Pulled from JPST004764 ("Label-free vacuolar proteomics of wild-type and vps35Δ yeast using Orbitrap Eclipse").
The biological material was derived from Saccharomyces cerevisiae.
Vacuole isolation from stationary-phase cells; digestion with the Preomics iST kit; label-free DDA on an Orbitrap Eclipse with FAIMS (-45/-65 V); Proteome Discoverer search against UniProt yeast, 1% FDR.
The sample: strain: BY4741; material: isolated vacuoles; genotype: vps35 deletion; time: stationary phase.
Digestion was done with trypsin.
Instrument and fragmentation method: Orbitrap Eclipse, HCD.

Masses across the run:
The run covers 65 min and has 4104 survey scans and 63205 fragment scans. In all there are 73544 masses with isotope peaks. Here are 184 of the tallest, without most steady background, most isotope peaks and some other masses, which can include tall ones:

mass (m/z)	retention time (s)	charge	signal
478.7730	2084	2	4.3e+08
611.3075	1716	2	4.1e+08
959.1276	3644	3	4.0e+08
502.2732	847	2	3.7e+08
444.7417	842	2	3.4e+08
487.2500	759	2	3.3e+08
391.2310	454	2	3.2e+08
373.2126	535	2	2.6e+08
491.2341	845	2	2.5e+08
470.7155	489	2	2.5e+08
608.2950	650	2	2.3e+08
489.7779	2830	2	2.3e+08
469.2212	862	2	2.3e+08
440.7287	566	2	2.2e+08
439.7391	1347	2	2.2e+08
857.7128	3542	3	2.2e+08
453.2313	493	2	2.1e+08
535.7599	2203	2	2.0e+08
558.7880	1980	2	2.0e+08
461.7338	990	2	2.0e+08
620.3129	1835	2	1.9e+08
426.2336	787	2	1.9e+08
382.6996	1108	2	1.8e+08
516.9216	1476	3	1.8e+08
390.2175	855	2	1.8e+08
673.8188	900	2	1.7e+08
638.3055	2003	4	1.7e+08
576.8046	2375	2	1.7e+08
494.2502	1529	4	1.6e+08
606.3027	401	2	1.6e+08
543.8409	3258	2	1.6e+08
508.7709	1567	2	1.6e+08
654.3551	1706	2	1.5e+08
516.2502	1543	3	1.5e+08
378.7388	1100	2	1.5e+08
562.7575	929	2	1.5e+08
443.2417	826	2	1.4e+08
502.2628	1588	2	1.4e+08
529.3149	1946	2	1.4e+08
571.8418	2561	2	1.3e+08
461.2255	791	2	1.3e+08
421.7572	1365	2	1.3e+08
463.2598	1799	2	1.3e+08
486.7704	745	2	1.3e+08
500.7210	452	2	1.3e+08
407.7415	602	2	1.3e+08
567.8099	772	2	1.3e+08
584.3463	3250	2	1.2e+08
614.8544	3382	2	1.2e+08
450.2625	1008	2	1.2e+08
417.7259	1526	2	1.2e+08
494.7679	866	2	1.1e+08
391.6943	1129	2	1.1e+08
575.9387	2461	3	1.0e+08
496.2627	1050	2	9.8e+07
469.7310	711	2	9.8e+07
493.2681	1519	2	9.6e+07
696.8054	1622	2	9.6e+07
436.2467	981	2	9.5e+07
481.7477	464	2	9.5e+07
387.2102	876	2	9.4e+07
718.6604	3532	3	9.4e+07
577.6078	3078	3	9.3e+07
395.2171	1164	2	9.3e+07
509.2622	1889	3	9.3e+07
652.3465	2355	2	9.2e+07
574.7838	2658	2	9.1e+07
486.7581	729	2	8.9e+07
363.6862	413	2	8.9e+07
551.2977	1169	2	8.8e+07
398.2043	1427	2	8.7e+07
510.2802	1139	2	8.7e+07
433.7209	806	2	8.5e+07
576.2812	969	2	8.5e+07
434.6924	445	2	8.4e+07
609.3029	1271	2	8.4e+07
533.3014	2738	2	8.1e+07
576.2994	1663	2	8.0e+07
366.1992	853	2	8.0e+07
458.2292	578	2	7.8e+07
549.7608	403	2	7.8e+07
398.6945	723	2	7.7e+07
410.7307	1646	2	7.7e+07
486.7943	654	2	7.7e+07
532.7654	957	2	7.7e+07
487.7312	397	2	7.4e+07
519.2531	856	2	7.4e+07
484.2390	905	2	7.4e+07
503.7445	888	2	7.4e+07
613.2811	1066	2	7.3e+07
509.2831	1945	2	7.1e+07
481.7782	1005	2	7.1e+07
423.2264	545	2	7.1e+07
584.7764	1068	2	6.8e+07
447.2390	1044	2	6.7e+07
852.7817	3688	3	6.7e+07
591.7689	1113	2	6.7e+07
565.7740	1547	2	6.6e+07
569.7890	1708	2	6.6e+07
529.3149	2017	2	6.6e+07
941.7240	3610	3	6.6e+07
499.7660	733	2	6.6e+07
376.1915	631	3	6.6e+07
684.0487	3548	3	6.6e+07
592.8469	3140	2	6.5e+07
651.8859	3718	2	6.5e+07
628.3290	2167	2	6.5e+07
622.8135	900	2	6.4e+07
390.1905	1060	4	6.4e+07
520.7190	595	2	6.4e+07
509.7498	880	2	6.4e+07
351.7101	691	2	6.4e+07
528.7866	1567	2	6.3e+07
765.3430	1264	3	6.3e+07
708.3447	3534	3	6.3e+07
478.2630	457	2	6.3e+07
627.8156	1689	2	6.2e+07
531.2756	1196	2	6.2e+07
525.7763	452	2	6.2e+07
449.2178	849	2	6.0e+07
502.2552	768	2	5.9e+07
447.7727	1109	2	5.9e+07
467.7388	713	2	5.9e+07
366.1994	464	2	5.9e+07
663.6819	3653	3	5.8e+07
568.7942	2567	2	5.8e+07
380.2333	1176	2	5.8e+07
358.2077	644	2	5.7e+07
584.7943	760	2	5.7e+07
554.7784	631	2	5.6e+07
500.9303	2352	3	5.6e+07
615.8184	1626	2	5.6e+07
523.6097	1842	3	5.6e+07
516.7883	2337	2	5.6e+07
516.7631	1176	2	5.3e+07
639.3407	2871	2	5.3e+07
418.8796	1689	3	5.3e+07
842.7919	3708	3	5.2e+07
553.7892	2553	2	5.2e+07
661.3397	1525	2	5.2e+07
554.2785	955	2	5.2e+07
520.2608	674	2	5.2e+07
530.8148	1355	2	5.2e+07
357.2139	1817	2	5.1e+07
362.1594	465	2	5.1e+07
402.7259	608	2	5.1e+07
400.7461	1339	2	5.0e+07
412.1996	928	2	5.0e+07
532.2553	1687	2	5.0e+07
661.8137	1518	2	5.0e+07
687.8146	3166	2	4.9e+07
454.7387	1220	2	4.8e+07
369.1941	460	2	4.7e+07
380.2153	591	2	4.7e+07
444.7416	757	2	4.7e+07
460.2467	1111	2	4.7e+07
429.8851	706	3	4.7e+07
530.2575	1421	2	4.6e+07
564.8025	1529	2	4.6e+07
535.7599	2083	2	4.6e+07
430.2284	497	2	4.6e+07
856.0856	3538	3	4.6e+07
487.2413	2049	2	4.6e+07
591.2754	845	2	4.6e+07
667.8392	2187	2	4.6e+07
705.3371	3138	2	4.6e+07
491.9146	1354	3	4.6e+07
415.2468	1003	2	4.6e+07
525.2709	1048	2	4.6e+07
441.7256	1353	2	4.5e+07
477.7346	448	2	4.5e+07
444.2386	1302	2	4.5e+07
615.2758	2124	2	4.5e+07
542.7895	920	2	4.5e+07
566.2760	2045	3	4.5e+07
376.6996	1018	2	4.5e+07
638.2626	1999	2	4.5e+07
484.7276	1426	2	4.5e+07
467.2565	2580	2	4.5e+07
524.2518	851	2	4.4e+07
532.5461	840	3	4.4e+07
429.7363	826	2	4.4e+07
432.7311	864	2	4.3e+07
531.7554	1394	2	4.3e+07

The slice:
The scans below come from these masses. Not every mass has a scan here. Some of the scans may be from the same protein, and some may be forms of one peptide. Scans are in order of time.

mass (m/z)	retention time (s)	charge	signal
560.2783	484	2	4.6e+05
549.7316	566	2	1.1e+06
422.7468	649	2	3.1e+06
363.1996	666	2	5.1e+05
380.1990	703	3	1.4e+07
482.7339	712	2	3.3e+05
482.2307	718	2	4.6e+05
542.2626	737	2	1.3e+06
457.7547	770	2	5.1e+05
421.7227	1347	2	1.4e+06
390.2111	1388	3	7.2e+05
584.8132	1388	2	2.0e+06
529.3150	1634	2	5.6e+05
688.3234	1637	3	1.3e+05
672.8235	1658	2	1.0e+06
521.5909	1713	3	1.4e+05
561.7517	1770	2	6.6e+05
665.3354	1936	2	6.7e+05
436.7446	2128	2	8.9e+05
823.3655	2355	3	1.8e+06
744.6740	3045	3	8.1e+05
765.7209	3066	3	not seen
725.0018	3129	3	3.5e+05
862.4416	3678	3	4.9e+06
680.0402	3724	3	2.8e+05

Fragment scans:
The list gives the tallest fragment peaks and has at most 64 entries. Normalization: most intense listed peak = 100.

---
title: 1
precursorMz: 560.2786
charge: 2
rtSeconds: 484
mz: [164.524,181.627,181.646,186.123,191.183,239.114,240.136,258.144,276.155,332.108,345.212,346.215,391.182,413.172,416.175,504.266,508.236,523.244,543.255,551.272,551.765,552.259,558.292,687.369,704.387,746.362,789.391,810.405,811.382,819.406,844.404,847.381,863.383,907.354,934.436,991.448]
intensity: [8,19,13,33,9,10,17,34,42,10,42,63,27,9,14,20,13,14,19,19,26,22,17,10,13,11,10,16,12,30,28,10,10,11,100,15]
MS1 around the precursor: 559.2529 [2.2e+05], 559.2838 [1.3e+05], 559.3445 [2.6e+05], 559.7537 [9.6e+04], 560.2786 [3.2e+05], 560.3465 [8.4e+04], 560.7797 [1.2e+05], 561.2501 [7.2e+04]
Sequence: GKDDTVIDEK - 99%
Protein: Membrane-anchored lipid-binding protein YSP2 (YSP2, Q06681)
Ion assignments: 186.123 (b2), 258.144 (y2-H2O), 276.155 (y2), 332.108 (internal DDT), 391.182 (y3), 416.175 (b4), 504.266 (y4), 551.272 (precursor-H2O²⁺), 551.765 (precursor-NH3²⁺), 704.387 (y6), 819.406 (y7), 844.404 (b8), 934.436 (y8)

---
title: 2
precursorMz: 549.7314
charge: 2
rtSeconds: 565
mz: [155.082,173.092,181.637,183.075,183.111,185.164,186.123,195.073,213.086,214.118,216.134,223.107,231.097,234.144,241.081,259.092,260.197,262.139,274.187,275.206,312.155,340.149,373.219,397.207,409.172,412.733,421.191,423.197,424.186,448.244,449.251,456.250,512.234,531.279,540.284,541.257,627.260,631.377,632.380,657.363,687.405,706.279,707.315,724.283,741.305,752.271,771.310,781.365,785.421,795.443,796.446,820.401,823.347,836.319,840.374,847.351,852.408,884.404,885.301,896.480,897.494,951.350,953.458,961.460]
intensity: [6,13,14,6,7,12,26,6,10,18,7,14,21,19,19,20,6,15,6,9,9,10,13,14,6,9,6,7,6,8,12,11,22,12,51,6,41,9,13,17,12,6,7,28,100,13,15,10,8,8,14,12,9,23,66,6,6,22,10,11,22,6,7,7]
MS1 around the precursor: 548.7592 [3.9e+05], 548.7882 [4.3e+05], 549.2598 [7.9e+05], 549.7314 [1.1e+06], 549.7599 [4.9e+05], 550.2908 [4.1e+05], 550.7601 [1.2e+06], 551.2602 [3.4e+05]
Sequence: EEVNDDYSK - 99%
Protein: Citrate synthase, peroxisomal (CIT2, P08679)
Ion assignments: 216.134 (y2-H2O), 231.097 (a2), 234.144 (y2), 241.081 (b2-H2O), 259.092 (b2), 340.149 (b3-H2O), 397.207 (y3), 512.234 (y4), 627.260 (y5), 724.283 (y6-NH3), 741.305 (y6), 823.347 (y7-NH3), 840.374 (y7)

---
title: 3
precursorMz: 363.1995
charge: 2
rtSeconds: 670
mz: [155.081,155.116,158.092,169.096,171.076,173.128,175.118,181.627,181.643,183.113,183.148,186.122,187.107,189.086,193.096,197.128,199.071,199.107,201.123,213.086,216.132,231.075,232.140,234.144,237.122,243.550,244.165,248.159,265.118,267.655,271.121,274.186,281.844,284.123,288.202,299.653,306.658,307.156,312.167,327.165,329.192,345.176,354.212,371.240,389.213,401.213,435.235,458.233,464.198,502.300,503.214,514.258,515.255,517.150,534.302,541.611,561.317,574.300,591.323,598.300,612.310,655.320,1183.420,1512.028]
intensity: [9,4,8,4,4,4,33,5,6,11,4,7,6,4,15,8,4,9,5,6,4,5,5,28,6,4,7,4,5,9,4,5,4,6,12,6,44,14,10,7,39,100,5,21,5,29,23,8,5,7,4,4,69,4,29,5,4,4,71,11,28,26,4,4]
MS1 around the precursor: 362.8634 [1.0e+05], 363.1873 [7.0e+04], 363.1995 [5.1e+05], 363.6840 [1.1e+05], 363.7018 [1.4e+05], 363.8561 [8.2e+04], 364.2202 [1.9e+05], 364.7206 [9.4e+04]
Sequence: LPGEPGR - 99%
Protein: Protein LDB19 (LDB19, Q12502)
Ion assignments: 158.092 (y1-NH3), 175.118 (y1), 183.148 (a2), 232.140 (y2), 284.123 (internal PGE), 306.658 (y6²⁺), 312.167 (y3-NH3), 329.192 (y3), 458.233 (y4), 515.255 (y5), 612.310 (y6)

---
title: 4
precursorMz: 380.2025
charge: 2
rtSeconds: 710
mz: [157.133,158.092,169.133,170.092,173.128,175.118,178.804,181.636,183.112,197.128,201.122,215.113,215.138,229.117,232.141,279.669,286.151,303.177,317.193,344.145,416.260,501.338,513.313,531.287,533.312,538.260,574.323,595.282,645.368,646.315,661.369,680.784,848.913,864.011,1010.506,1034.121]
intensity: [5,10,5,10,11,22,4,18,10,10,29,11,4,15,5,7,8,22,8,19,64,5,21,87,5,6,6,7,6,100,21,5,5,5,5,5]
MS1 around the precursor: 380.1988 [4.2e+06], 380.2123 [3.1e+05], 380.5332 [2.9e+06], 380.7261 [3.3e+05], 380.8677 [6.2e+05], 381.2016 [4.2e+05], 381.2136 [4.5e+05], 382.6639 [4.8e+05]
Sequence: IDDIAGR - 99%
Protein: MICOS subunit MIC26 (MIC26, P50087)
Ion assignments: 158.092 (y1-NH3), 175.118 (y1), 201.122 (a2), 215.113 (y2-NH3), 229.117 (b2), 232.141 (y2), 286.151 (y3-NH3), 303.177 (y3), 344.145 (b3), 416.260 (y4), 531.287 (y5), 646.315 (y6)

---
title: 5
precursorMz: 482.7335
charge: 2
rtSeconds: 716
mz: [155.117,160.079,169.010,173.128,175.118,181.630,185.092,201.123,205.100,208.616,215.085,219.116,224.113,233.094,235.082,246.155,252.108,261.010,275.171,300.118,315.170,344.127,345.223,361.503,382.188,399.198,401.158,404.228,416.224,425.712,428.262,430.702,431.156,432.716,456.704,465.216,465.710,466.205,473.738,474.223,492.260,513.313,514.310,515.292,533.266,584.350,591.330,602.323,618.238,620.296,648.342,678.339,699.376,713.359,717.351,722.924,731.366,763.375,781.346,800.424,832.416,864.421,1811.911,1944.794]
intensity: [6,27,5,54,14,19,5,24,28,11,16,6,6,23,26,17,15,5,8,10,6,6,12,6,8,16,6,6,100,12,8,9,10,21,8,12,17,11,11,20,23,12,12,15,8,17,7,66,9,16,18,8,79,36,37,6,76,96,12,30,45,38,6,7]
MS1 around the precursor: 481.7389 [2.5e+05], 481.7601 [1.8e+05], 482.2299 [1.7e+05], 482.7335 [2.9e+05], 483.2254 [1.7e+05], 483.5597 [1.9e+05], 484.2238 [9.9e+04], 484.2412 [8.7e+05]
Sequence: MTESVPGSR with an M+1 precursor - 99%
Protein: Nuclear rim protein 1 (NUR1, Q12066)
Ion assignments: 175.118 (y1), 205.100 (a2), 208.616 (y4²⁺), 215.085 (b2-H2O), 233.094 (b2), 344.127 (b3-H2O), 399.198 (y4-NH3), 416.224 (y4), 431.156 (b4-H2O), 515.292 (y5), 602.323 (y6), 713.359 (y7-H2O), 731.366 (y7), 832.416 (y8)

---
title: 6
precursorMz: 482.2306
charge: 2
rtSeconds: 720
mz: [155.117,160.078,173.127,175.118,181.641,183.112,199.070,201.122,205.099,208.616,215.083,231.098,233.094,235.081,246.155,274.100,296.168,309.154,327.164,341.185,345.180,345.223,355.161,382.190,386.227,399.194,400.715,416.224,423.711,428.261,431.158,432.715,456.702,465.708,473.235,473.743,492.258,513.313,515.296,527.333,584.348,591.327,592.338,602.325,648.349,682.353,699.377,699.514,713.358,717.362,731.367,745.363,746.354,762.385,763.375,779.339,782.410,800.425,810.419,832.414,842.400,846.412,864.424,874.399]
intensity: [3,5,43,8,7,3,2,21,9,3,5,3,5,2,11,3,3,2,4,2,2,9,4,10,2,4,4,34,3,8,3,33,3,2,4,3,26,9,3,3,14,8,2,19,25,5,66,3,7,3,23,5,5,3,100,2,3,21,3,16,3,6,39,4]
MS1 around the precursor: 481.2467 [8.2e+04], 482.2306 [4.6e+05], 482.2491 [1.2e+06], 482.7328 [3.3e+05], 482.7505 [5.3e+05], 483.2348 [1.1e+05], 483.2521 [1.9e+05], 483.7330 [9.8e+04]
Sequence: MTESVPGSR - 99%
Protein: Nuclear rim protein 1 (NUR1, Q12066)
Ion assignments: 175.118 (y1), 205.099 (a2), 208.616 (y4²⁺), 215.083 (b2-H2O), 233.094 (b2), 399.194 (y4-NH3), 416.224 (y4), 431.158 (b4-H2O), 515.296 (y5), 602.325 (y6), 713.358 (y7-H2O), 731.367 (y7), 832.414 (y8)

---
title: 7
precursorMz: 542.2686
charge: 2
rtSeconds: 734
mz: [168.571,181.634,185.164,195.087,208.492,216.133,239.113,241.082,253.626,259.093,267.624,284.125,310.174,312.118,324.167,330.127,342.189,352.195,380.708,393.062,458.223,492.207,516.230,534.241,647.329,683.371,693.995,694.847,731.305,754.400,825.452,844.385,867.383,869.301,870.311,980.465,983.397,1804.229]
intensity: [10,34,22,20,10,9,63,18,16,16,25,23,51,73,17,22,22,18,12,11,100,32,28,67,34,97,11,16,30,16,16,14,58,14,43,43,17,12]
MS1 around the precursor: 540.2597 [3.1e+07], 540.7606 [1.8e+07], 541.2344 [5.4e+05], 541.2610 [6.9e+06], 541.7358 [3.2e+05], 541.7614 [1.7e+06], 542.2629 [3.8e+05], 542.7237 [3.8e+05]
Sequence: EEAAPKPPSSA - 85%
Protein: Ran-specific GTPase-activating protein 1 (YRB1, P41920)
Ion assignments: 241.082 (b2-H2O), 259.093 (b2), 312.118 (b3-H2O), 330.127 (b3), 342.189 (y7²⁺), 458.223 (y5), 683.371 (y7), 754.400 (y8), 825.452 (y9)

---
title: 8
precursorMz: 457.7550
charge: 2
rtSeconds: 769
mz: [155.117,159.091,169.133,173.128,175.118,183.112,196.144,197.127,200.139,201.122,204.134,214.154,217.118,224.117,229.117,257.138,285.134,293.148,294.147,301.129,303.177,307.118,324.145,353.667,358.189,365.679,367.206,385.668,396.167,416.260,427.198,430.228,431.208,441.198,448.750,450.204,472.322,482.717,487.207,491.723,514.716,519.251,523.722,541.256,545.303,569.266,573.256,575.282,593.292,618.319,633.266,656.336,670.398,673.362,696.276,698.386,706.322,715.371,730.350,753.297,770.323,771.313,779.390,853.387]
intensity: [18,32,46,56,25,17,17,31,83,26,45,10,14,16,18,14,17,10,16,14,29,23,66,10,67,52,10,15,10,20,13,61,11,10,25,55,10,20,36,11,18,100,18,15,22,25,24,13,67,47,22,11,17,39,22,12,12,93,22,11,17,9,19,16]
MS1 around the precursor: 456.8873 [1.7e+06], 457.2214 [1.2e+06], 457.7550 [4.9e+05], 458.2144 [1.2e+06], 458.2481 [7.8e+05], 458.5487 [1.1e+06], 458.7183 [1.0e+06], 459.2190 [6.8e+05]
Sequence: QLQELQR - 90%
Protein: Epsin-2 (ENT2, Q05785)
Ion assignments: 175.118 (y1), 214.154 (a2), 303.177 (y2), 416.260 (y3), 448.750 (precursor-H2O²⁺), 545.303 (y4), 656.336 (y5-NH3), 673.362 (y5)

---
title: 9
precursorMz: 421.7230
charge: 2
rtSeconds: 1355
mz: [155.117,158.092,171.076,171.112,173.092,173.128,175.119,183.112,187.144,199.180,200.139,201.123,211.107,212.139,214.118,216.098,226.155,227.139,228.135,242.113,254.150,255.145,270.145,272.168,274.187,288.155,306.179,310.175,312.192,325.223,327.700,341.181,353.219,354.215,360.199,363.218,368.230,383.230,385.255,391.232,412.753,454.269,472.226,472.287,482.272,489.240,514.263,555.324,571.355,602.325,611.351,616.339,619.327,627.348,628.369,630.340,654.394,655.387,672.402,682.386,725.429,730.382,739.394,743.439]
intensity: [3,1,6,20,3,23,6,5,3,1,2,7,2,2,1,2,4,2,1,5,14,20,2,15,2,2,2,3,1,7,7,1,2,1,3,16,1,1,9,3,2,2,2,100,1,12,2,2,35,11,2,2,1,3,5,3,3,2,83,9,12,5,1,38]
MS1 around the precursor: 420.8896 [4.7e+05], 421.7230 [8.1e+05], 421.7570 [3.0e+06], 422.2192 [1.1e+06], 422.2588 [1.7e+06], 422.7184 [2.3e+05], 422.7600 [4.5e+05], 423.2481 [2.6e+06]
Sequence: unknown
Seems to contain ions of: VATVSLPR, 2+, precursor 421.76. Ions: 171.112 (b2), 175.119 (y1), 385.255 (y3), 472.287 (y4), 571.355 (y5), 672.402 (y6), 743.439 (y7)

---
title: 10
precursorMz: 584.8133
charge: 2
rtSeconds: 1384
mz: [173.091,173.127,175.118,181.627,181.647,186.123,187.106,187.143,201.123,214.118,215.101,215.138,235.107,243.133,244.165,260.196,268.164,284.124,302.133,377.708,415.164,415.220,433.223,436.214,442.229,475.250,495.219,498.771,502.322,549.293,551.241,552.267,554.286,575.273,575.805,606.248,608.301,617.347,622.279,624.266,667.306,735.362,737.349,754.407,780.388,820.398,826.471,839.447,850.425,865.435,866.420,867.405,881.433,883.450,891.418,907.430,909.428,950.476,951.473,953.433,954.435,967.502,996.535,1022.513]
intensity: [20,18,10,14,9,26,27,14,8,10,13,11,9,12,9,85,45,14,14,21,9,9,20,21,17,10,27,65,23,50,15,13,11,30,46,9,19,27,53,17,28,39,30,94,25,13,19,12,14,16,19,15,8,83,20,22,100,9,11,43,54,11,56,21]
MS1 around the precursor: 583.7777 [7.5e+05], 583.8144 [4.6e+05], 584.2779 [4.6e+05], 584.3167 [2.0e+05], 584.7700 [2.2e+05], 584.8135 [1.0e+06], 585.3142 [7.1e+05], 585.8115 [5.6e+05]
Sequence: ATLEHDLEIK - 99%
Protein: 2-hydroxy-palmitic acid dioxygenase MPO1 (MPO1, P25338)
Ion assignments: 173.091 (b2), 187.143 (internal TL-CO), 215.138 (internal TL), 243.133 (internal LE), 260.196 (y2), 268.164 (b3-H2O), 377.708 (y6²⁺), 415.220 (b4), 433.223 (y7-H2O²⁺), 442.229 (y7²⁺), 495.219 (internal LEHD), 498.771 (y8²⁺), 502.322 (y4), 549.293 (y9²⁺), 575.805 (precursor-H2O²⁺), 617.347 (y5), 667.306 (b6), 754.407 (y6), 780.388 (b7), 865.435 (y7-H2O), 866.420 (y7-NH3), 881.433 (a8), 883.450 (y7), 891.418 (b8-H2O), 909.428 (b8), 996.535 (y8), 1022.513 (b9)

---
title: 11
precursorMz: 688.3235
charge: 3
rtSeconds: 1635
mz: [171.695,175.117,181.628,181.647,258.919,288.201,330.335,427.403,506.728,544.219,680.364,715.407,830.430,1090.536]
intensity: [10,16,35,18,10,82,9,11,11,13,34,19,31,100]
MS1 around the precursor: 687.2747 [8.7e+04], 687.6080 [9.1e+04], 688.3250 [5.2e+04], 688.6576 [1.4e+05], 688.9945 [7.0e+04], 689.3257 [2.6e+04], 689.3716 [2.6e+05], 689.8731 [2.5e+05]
Sequence: EFRHENESGFDEGQIIR - 90%
Protein: Epsin-2 (ENT2, Q05785)
Ion assignments: 175.117 (y1), 288.201 (y2), 715.407 (y6), 830.430 (y7)

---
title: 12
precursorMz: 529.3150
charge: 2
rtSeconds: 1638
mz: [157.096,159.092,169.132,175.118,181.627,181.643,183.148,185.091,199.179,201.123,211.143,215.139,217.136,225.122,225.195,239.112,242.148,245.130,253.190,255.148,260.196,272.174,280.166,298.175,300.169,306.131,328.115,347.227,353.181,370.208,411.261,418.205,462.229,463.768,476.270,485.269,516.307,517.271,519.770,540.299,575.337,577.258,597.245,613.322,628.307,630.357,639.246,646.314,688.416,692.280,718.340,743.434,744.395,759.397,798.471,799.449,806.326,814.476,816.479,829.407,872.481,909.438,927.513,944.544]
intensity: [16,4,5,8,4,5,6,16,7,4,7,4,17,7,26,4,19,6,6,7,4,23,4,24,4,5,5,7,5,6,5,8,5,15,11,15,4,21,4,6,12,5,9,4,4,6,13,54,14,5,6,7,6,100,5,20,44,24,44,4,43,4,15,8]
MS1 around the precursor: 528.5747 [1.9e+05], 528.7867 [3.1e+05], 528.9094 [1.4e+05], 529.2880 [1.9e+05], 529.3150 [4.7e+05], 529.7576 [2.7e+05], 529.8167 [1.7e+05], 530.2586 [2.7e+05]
Sequence: IQQLVESIK - 99%
Protein: Membrane-anchored lipid-binding protein YSP2 (YSP2, Q06681)
Ion assignments: 225.122 (b2-NH3), 242.148 (b2), 260.196 (y2), 347.227 (y3), 353.181 (b3-NH3), 370.208 (b3), 463.768 (y8-H2O²⁺), 476.270 (y4), 575.337 (y5), 688.416 (y6), 798.471 (y7-H2O), 799.449 (y7-NH3), 816.479 (y7), 927.513 (y8-NH3), 944.544 (y8)
Probably co-isolated: SPLLEVQDR, 2+, precursor 528.79. Ions: 175.118 (y1), 185.091 (b2), 298.175 (b3), 411.261 (b4), 418.205 (y3), 517.271 (y4), 540.299 (b5), 646.314 (y5), 759.397 (y6), 872.481 (y7)

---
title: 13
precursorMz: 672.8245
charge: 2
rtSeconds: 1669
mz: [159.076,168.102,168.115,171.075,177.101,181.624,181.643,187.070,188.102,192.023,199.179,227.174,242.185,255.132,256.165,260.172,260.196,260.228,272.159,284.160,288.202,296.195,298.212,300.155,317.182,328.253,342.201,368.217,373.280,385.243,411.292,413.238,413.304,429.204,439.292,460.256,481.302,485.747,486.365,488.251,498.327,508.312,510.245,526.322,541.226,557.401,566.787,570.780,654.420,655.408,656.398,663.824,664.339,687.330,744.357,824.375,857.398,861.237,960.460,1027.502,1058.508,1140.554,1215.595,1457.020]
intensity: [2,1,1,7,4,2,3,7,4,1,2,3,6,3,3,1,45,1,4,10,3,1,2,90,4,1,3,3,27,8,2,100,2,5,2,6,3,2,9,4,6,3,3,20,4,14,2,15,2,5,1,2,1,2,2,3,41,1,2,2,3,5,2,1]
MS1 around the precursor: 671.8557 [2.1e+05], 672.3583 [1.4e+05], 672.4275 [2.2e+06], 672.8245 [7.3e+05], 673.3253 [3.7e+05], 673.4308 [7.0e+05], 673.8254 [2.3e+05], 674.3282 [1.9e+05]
Sequence: unassigned

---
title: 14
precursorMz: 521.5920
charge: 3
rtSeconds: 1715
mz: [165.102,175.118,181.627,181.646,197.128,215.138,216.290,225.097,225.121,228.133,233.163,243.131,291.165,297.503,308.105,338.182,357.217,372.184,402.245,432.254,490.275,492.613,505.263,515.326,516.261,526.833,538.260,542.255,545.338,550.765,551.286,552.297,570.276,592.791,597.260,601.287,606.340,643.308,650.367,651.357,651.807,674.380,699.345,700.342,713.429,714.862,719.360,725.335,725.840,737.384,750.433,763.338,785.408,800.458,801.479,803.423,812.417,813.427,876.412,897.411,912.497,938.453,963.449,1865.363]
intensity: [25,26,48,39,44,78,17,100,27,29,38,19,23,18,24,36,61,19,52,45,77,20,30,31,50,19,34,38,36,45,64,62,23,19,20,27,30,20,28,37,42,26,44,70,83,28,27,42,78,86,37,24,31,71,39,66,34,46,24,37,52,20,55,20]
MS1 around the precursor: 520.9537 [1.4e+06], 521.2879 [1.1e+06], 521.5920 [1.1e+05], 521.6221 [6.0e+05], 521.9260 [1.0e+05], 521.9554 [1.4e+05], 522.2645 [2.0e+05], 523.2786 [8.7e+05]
Sequence: IFTTHSLC[Carbamidomethyl]GEEIR - 90%
Protein: Nuclear rim protein 1 (NUR1, Q12066)
Ion assignments: 175.118 (y1), 233.163 (a2), 542.255 (y9-NH3²⁺), 550.765 (y9²⁺), 601.287 (y10²⁺), 643.308 (y11-NH3²⁺), 651.807 (y11²⁺), 725.335 (y12²⁺), 763.338 (y6), 876.412 (y7), 963.449 (y8)

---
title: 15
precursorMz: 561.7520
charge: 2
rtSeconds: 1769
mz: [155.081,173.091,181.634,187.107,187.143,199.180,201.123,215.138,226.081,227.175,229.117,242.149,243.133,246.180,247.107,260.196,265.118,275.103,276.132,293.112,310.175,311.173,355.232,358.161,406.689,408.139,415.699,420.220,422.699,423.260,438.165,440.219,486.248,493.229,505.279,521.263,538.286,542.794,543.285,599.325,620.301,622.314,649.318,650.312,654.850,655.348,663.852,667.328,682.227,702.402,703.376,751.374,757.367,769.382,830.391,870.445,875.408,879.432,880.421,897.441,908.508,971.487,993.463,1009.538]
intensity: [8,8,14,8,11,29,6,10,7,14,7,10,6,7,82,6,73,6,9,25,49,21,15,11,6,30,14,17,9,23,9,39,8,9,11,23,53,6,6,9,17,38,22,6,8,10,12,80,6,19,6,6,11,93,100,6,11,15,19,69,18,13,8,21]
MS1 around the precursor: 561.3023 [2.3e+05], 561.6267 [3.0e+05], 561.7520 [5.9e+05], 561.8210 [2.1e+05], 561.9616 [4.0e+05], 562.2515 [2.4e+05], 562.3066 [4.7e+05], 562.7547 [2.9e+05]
Sequence: EYYEDIYK - 99%
Protein: Nuclear rim protein 1 (NUR1, Q12066)
Ion assignments: 265.118 (a2), 275.103 (b2-H2O), 293.112 (b2), 310.175 (y2), 358.161 (internal EDI), 406.689 (y6-H2O²⁺), 408.139 (internal YED), 415.699 (y6²⁺), 423.260 (y3), 438.165 (b3-H2O), 521.263 (y4-NH3), 538.286 (y4), 649.318 (y5-H2O), 667.328 (y5), 682.227 (b5-H2O), 830.391 (y6), 993.463 (y7)

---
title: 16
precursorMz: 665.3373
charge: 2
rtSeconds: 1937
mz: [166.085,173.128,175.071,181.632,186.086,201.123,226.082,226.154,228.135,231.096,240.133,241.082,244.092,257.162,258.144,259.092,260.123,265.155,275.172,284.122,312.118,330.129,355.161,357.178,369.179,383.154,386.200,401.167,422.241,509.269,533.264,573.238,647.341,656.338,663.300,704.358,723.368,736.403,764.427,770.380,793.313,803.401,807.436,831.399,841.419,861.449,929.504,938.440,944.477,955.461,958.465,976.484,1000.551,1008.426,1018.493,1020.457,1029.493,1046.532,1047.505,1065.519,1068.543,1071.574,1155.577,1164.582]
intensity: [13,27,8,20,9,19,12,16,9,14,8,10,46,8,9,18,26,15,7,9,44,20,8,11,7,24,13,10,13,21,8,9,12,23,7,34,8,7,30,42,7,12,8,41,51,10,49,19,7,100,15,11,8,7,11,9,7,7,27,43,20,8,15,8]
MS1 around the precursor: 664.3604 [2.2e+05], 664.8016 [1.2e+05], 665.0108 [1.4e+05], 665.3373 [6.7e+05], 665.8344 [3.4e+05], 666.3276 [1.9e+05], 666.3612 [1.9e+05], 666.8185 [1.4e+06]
Compared with scan 7, this peptide measures about 246.14 Da heavier. Shared peaks include scan 7's b2 and b3. Shifted by that mass: scan 7's y5 to 704.358 (y7 here), y7 to 929.504 (y9 here), y8 to 1000.551 (y10 here), y9 to 1071.574 (y11 here).
Sequence: EEAAPKPPSSAVF - 99%
Protein: Ran-specific GTPase-activating protein 1 (YRB1, P41920)
Ion assignments: 166.085 (y1), 231.096 (a2), 240.133 (internal AAP), 241.082 (b2-H2O), 258.144 (internal SAV), 259.092 (b2), 265.155 (y2), 312.118 (b3-H2O), 330.129 (b3), 369.179 (internal EAAP), 383.154 (b4-H2O), 401.167 (b4), 533.264 (b11²⁺), 656.338 (precursor-H2O²⁺), 704.358 (y7), 723.368 (b7), 803.401 (b8-NH3), 929.504 (y9), 976.484 (b10-H2O), 1000.551 (y10), 1047.505 (b11-H2O), 1065.519 (b11), 1071.574 (y11), 1164.582 (b12)

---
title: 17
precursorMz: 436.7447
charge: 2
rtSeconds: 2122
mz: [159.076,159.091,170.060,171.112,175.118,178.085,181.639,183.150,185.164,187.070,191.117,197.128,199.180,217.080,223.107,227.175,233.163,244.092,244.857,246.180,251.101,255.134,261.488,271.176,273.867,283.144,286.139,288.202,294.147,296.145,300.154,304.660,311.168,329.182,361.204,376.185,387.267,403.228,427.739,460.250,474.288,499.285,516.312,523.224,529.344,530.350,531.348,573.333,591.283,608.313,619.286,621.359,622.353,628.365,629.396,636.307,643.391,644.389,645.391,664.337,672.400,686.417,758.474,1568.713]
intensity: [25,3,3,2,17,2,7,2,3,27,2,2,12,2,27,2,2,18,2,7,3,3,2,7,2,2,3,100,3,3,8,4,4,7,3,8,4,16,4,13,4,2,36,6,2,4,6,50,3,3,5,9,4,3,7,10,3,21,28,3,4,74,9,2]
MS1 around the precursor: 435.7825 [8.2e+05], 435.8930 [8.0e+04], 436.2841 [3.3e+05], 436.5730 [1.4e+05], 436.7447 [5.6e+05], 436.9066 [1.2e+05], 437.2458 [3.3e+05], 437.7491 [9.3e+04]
Sequence: GEGLLDLR - 90%; alternatively DALLGDIR - 5%
The fragments do not clearly separate these candidates.
Protein: 2-hydroxy-palmitic acid dioxygenase MPO1 (MPO1, P25338)
Ion assignments for the first candidate: 159.076 (a2), 171.112 (internal GL), 175.118 (y1), 187.070 (b2), 199.180 (internal LL-CO), 227.175 (internal LL), 244.092 (b3), 271.176 (y2-NH3), 288.202 (y2), 300.154 (internal EGL), 403.228 (y3), 427.739 (precursor-H2O²⁺), 499.285 (y4-NH3), 516.312 (y4), 629.396 (y5), 686.417 (y6)

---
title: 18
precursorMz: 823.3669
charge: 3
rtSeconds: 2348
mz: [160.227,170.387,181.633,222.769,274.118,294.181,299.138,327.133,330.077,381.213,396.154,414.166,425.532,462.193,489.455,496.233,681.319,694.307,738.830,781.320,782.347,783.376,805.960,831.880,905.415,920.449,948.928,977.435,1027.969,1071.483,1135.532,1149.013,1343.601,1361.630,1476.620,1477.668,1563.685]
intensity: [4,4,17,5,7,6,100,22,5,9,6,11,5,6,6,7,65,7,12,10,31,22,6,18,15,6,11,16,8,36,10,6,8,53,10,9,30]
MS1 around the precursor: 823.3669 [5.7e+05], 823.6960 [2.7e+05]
Sequence: YYSTGSFVSDPETNHSVTDSFK - 99%
Protein: 2-acyl-1-lysophosphatidylinositol acyltransferase (CST26, P38226)
Ion assignments: 294.181 (y2), 299.138 (a2), 327.133 (b2), 381.213 (y3), 396.154 (b3-H2O), 414.166 (b3), 496.233 (y4), 681.319 (y12²⁺), 738.830 (y13²⁺), 782.347 (y14²⁺), 783.376 (y7), 831.880 (y15²⁺), 905.415 (b8), 920.449 (y8), 948.928 (y17²⁺), 977.435 (y18²⁺), 1027.969 (y19²⁺), 1071.483 (y20²⁺), 1135.532 (y10), 1343.601 (y12-H2O), 1361.630 (y12), 1563.685 (y14)

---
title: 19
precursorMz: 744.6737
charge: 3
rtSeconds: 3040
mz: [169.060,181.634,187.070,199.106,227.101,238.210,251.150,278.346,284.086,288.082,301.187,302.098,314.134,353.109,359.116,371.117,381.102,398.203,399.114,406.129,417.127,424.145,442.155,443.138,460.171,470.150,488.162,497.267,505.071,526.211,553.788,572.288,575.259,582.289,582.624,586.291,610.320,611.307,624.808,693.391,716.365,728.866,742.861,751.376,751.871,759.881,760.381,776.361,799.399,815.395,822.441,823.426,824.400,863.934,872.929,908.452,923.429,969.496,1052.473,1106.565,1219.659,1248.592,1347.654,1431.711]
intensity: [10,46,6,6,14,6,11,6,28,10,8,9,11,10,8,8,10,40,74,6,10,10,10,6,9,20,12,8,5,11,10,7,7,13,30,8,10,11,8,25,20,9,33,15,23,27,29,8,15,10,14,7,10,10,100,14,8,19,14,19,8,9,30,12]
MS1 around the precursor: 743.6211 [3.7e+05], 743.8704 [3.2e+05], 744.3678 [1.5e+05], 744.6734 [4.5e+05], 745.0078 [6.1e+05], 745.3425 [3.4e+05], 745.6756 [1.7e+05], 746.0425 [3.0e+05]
Sequence: EGDDAPESPDIHFEPVVHLE - 99%
Protein: Ran-specific GTPase-activating protein 1 (YRB1, P41920)
Ion assignments: 169.060 (b2-H2O), 187.070 (b2), 199.106 (internal PE-CO), 227.101 (internal PE), 251.150 (internal IH), 284.086 (b3-H2O), 288.082 (internal GDD), 302.098 (b3), 314.134 (internal PES), 359.116 (internal GDDA), 398.203 (y3), 399.114 (b4-H2O), 417.127 (b4), 470.150 (b5-H2O), 488.162 (b5), 497.267 (y4), 526.211 (internal PESPD), 553.788 (y9²⁺), 610.320 (y10²⁺), 693.391 (y6), 716.365 (y12²⁺), 759.881 (y13²⁺), 760.381 (y13²⁺ 13C), 815.395 (y14-H2O²⁺), 822.441 (y7), 824.400 (y14²⁺), 863.934 (y15-H2O²⁺), 872.929 (y15²⁺), 908.452 (y16²⁺), 969.496 (y8), 1106.565 (y9), 1219.659 (y10), 1431.711 (y12)

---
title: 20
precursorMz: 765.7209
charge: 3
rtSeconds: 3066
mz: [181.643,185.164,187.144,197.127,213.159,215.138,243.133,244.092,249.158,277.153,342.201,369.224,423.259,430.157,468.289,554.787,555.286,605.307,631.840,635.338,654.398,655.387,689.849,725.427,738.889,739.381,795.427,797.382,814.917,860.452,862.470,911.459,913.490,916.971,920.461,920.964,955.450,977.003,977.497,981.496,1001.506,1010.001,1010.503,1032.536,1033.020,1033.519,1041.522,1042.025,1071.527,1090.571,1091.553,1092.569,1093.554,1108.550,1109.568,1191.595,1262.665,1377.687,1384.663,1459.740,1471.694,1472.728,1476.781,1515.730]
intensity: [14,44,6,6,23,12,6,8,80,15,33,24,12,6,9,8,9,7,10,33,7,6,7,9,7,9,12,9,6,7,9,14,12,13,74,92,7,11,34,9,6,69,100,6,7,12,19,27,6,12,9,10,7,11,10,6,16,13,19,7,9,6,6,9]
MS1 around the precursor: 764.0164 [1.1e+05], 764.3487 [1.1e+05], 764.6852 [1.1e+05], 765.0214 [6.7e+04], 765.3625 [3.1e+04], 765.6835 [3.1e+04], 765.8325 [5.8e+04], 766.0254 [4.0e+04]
Sequence: YIGENELVDGISVRDPDYLK - 99%
Protein: MICOS subunit MIC26 (MIC26, P50087)
Ion assignments: 249.158 (a2), 277.153 (b2), 342.201 (internal ELV), 423.259 (y3), 430.157 (internal GENE), 631.840 (y11²⁺), 635.338 (y5), 738.889 (y13²⁺), 795.427 (y14²⁺), 916.971 (y16²⁺), 981.496 (y17²⁺), 1001.506 (y18-NH3²⁺), 1010.001 (y18²⁺), 1010.503 (y18²⁺ 13C), 1092.569 (y9), 1262.665 (y11), 1377.687 (y12), 1459.740 (y13-NH3), 1476.781 (y13)

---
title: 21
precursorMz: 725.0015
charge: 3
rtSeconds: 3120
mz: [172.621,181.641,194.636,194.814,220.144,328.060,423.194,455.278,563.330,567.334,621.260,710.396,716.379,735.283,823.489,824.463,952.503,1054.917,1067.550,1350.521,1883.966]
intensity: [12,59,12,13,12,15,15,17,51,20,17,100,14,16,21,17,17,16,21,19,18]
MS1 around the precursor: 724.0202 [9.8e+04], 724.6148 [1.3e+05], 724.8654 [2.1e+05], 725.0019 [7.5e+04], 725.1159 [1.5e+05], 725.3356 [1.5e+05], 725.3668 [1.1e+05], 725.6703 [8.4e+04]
Sequence: DDGPHVNQNEDEIFFQLR - 90%
Protein: Nuclear rim protein 1 (NUR1, Q12066)
Ion assignments: 563.330 (y4), 621.260 (b6), 710.396 (y5), 823.489 (y6), 1067.550 (y8), 1350.521 (b12)

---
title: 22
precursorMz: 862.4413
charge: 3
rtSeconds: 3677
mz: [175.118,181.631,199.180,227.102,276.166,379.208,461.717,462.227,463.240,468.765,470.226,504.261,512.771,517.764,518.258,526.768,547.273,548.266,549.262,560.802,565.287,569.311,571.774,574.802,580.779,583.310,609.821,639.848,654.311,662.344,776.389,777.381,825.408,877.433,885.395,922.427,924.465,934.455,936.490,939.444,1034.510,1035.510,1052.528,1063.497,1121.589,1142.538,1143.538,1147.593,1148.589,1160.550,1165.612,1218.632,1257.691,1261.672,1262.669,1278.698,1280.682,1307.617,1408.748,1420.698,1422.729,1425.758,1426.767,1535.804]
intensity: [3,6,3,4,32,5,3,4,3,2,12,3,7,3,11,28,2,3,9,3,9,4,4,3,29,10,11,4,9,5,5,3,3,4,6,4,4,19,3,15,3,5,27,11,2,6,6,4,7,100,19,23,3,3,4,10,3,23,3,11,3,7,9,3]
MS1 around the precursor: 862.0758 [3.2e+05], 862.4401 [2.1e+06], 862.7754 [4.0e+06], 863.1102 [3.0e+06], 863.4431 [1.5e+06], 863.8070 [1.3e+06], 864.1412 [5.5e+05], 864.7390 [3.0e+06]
Sequence: QIHWPYNLILFPEGTNLSADTR - 99%
Protein: 2-acyl-1-lysophosphatidylinositol acyltransferase (CST26, P38226)
Ion assignments: 175.118 (y1), 227.102 (internal PE), 276.166 (y2), 379.208 (b3), 461.717 (b7-NH3²⁺), 462.227 (y4), 470.226 (b7²⁺), 517.764 (b8-H2O²⁺), 518.258 (b8-NH3²⁺), 526.768 (b8²⁺), 547.273 (b4-H2O), 548.266 (b4-NH3), 549.262 (y5), 565.287 (b4), 571.774 (y11-H2O²⁺), 574.802 (b9-NH3²⁺), 580.779 (y11²⁺), 583.310 (b9²⁺), 639.848 (b10²⁺), 654.311 (y12²⁺), 662.344 (b5), 776.389 (y7), 825.408 (b6), 877.433 (y8), 922.427 (b7-NH3), 934.455 (y9), 939.444 (b7), 1034.510 (b8-H2O), 1035.510 (b8-NH3), 1052.528 (b8), 1063.497 (y10), 1142.538 (y11-H2O), 1143.538 (y11-H2O 13C), 1147.593 (b9-H2O), 1148.589 (b9-NH3), 1160.550 (y11), 1165.612 (b9), 1261.672 (b10-NH3), 1262.669 (b10-NH3 13C), 1278.698 (b10), 1307.617 (y12), 1408.748 (b11-NH3), 1420.698 (y13), 1425.758 (b11), 1426.767 (b11 13C)

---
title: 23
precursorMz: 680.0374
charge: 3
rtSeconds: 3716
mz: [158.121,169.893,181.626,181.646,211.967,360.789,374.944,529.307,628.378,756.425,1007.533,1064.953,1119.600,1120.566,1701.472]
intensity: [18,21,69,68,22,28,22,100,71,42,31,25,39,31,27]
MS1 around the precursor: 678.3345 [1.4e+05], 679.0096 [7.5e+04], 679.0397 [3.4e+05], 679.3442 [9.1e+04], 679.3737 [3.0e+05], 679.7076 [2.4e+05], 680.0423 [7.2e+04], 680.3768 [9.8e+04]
Sequence: FPGVILYSEIYQVTGPVR - 60%
Protein: Putative carboxymethylenebutenolidase (YDL086W, Q07505), if the peptide is right
Ion assignments: 529.307 (y5), 628.378 (y6), 756.425 (y7), 1119.600 (b10)

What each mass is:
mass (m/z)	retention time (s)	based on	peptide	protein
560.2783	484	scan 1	GKDDTVIDEK	YSP2
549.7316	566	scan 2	EEVNDDYSK	CIT2
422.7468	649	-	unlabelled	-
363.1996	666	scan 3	LPGEPGR	LDB19
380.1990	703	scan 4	IDDIAGR	MIC26
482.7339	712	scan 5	MTESVPGSR with an M+1 precursor	NUR1
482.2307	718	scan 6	MTESVPGSR	NUR1
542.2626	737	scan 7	EEAAPKPPSSA	YRB1
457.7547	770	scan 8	QLQELQR	ENT2
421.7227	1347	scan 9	unlabelled	-
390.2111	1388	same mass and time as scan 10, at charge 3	ATLEHDLEIK	MPO1
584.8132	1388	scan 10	ATLEHDLEIK	MPO1
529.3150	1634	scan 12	IQQLVESIK	YSP2
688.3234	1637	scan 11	EFRHENESGFDEGQIIR	ENT2
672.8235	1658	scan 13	unlabelled	-
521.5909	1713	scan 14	IFTTHSLC[Carbamidomethyl]GEEIR	NUR1
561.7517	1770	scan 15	EYYEDIYK	NUR1
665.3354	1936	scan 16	EEAAPKPPSSAVF	YRB1
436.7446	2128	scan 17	GEGLLDLR	MPO1
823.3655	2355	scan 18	YYSTGSFVSDPETNHSVTDSFK	CST26
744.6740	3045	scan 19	EGDDAPESPDIHFEPVVHLE	YRB1
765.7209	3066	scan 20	YIGENELVDGISVRDPDYLK	MIC26
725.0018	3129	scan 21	DDGPHVNQNEDEIFFQLR	NUR1
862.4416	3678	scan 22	QIHWPYNLILFPEGTNLSADTR	CST26
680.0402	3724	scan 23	FPGVILYSEIYQVTGPVR (uncertain)	YDL086W, if the peptide is right

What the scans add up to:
- Scans 1 and 12: 2 peptides of Membrane-anchored lipid-binding protein YSP2 (YSP2, Q06681). These scans cover residues 1057-1066 and 1404-1412 of its 1438 residues.
- Scans 4 and 20: 2 peptides of MICOS subunit MIC26 (MIC26, P50087). These scans cover residues 51-70 and 91-97 of its 233 residues.
- Scans 5, 6, 14, 15 and 21: 4 peptides of Nuclear rim protein 1 (NUR1, Q12066). These scans cover residues 194-201, 217-234, 334-346 and 362-370 of its 484 residues.
- Scans 7, 16 and 19: 3 peptides of Ran-specific GTPase-activating protein 1 (YRB1, P41920). These scans cover residues 14-26 and 53-72 of its 201 residues.
- Scans 8 and 11: 2 peptides of Epsin-2 (ENT2, Q05785). These scans cover residues 107-123 and 226-232 of its 613 residues.
- Scans 10 and 17: 2 peptides of 2-hydroxy-palmitic acid dioxygenase MPO1 (MPO1, P25338). These scans cover residues 2-9 and 156-165 of its 174 residues.
- Scans 18 and 22: 2 peptides of 2-acyl-1-lysophosphatidylinositol acyltransferase (CST26, P38226). These scans cover residues 213-234 and 347-368 of its 397 residues.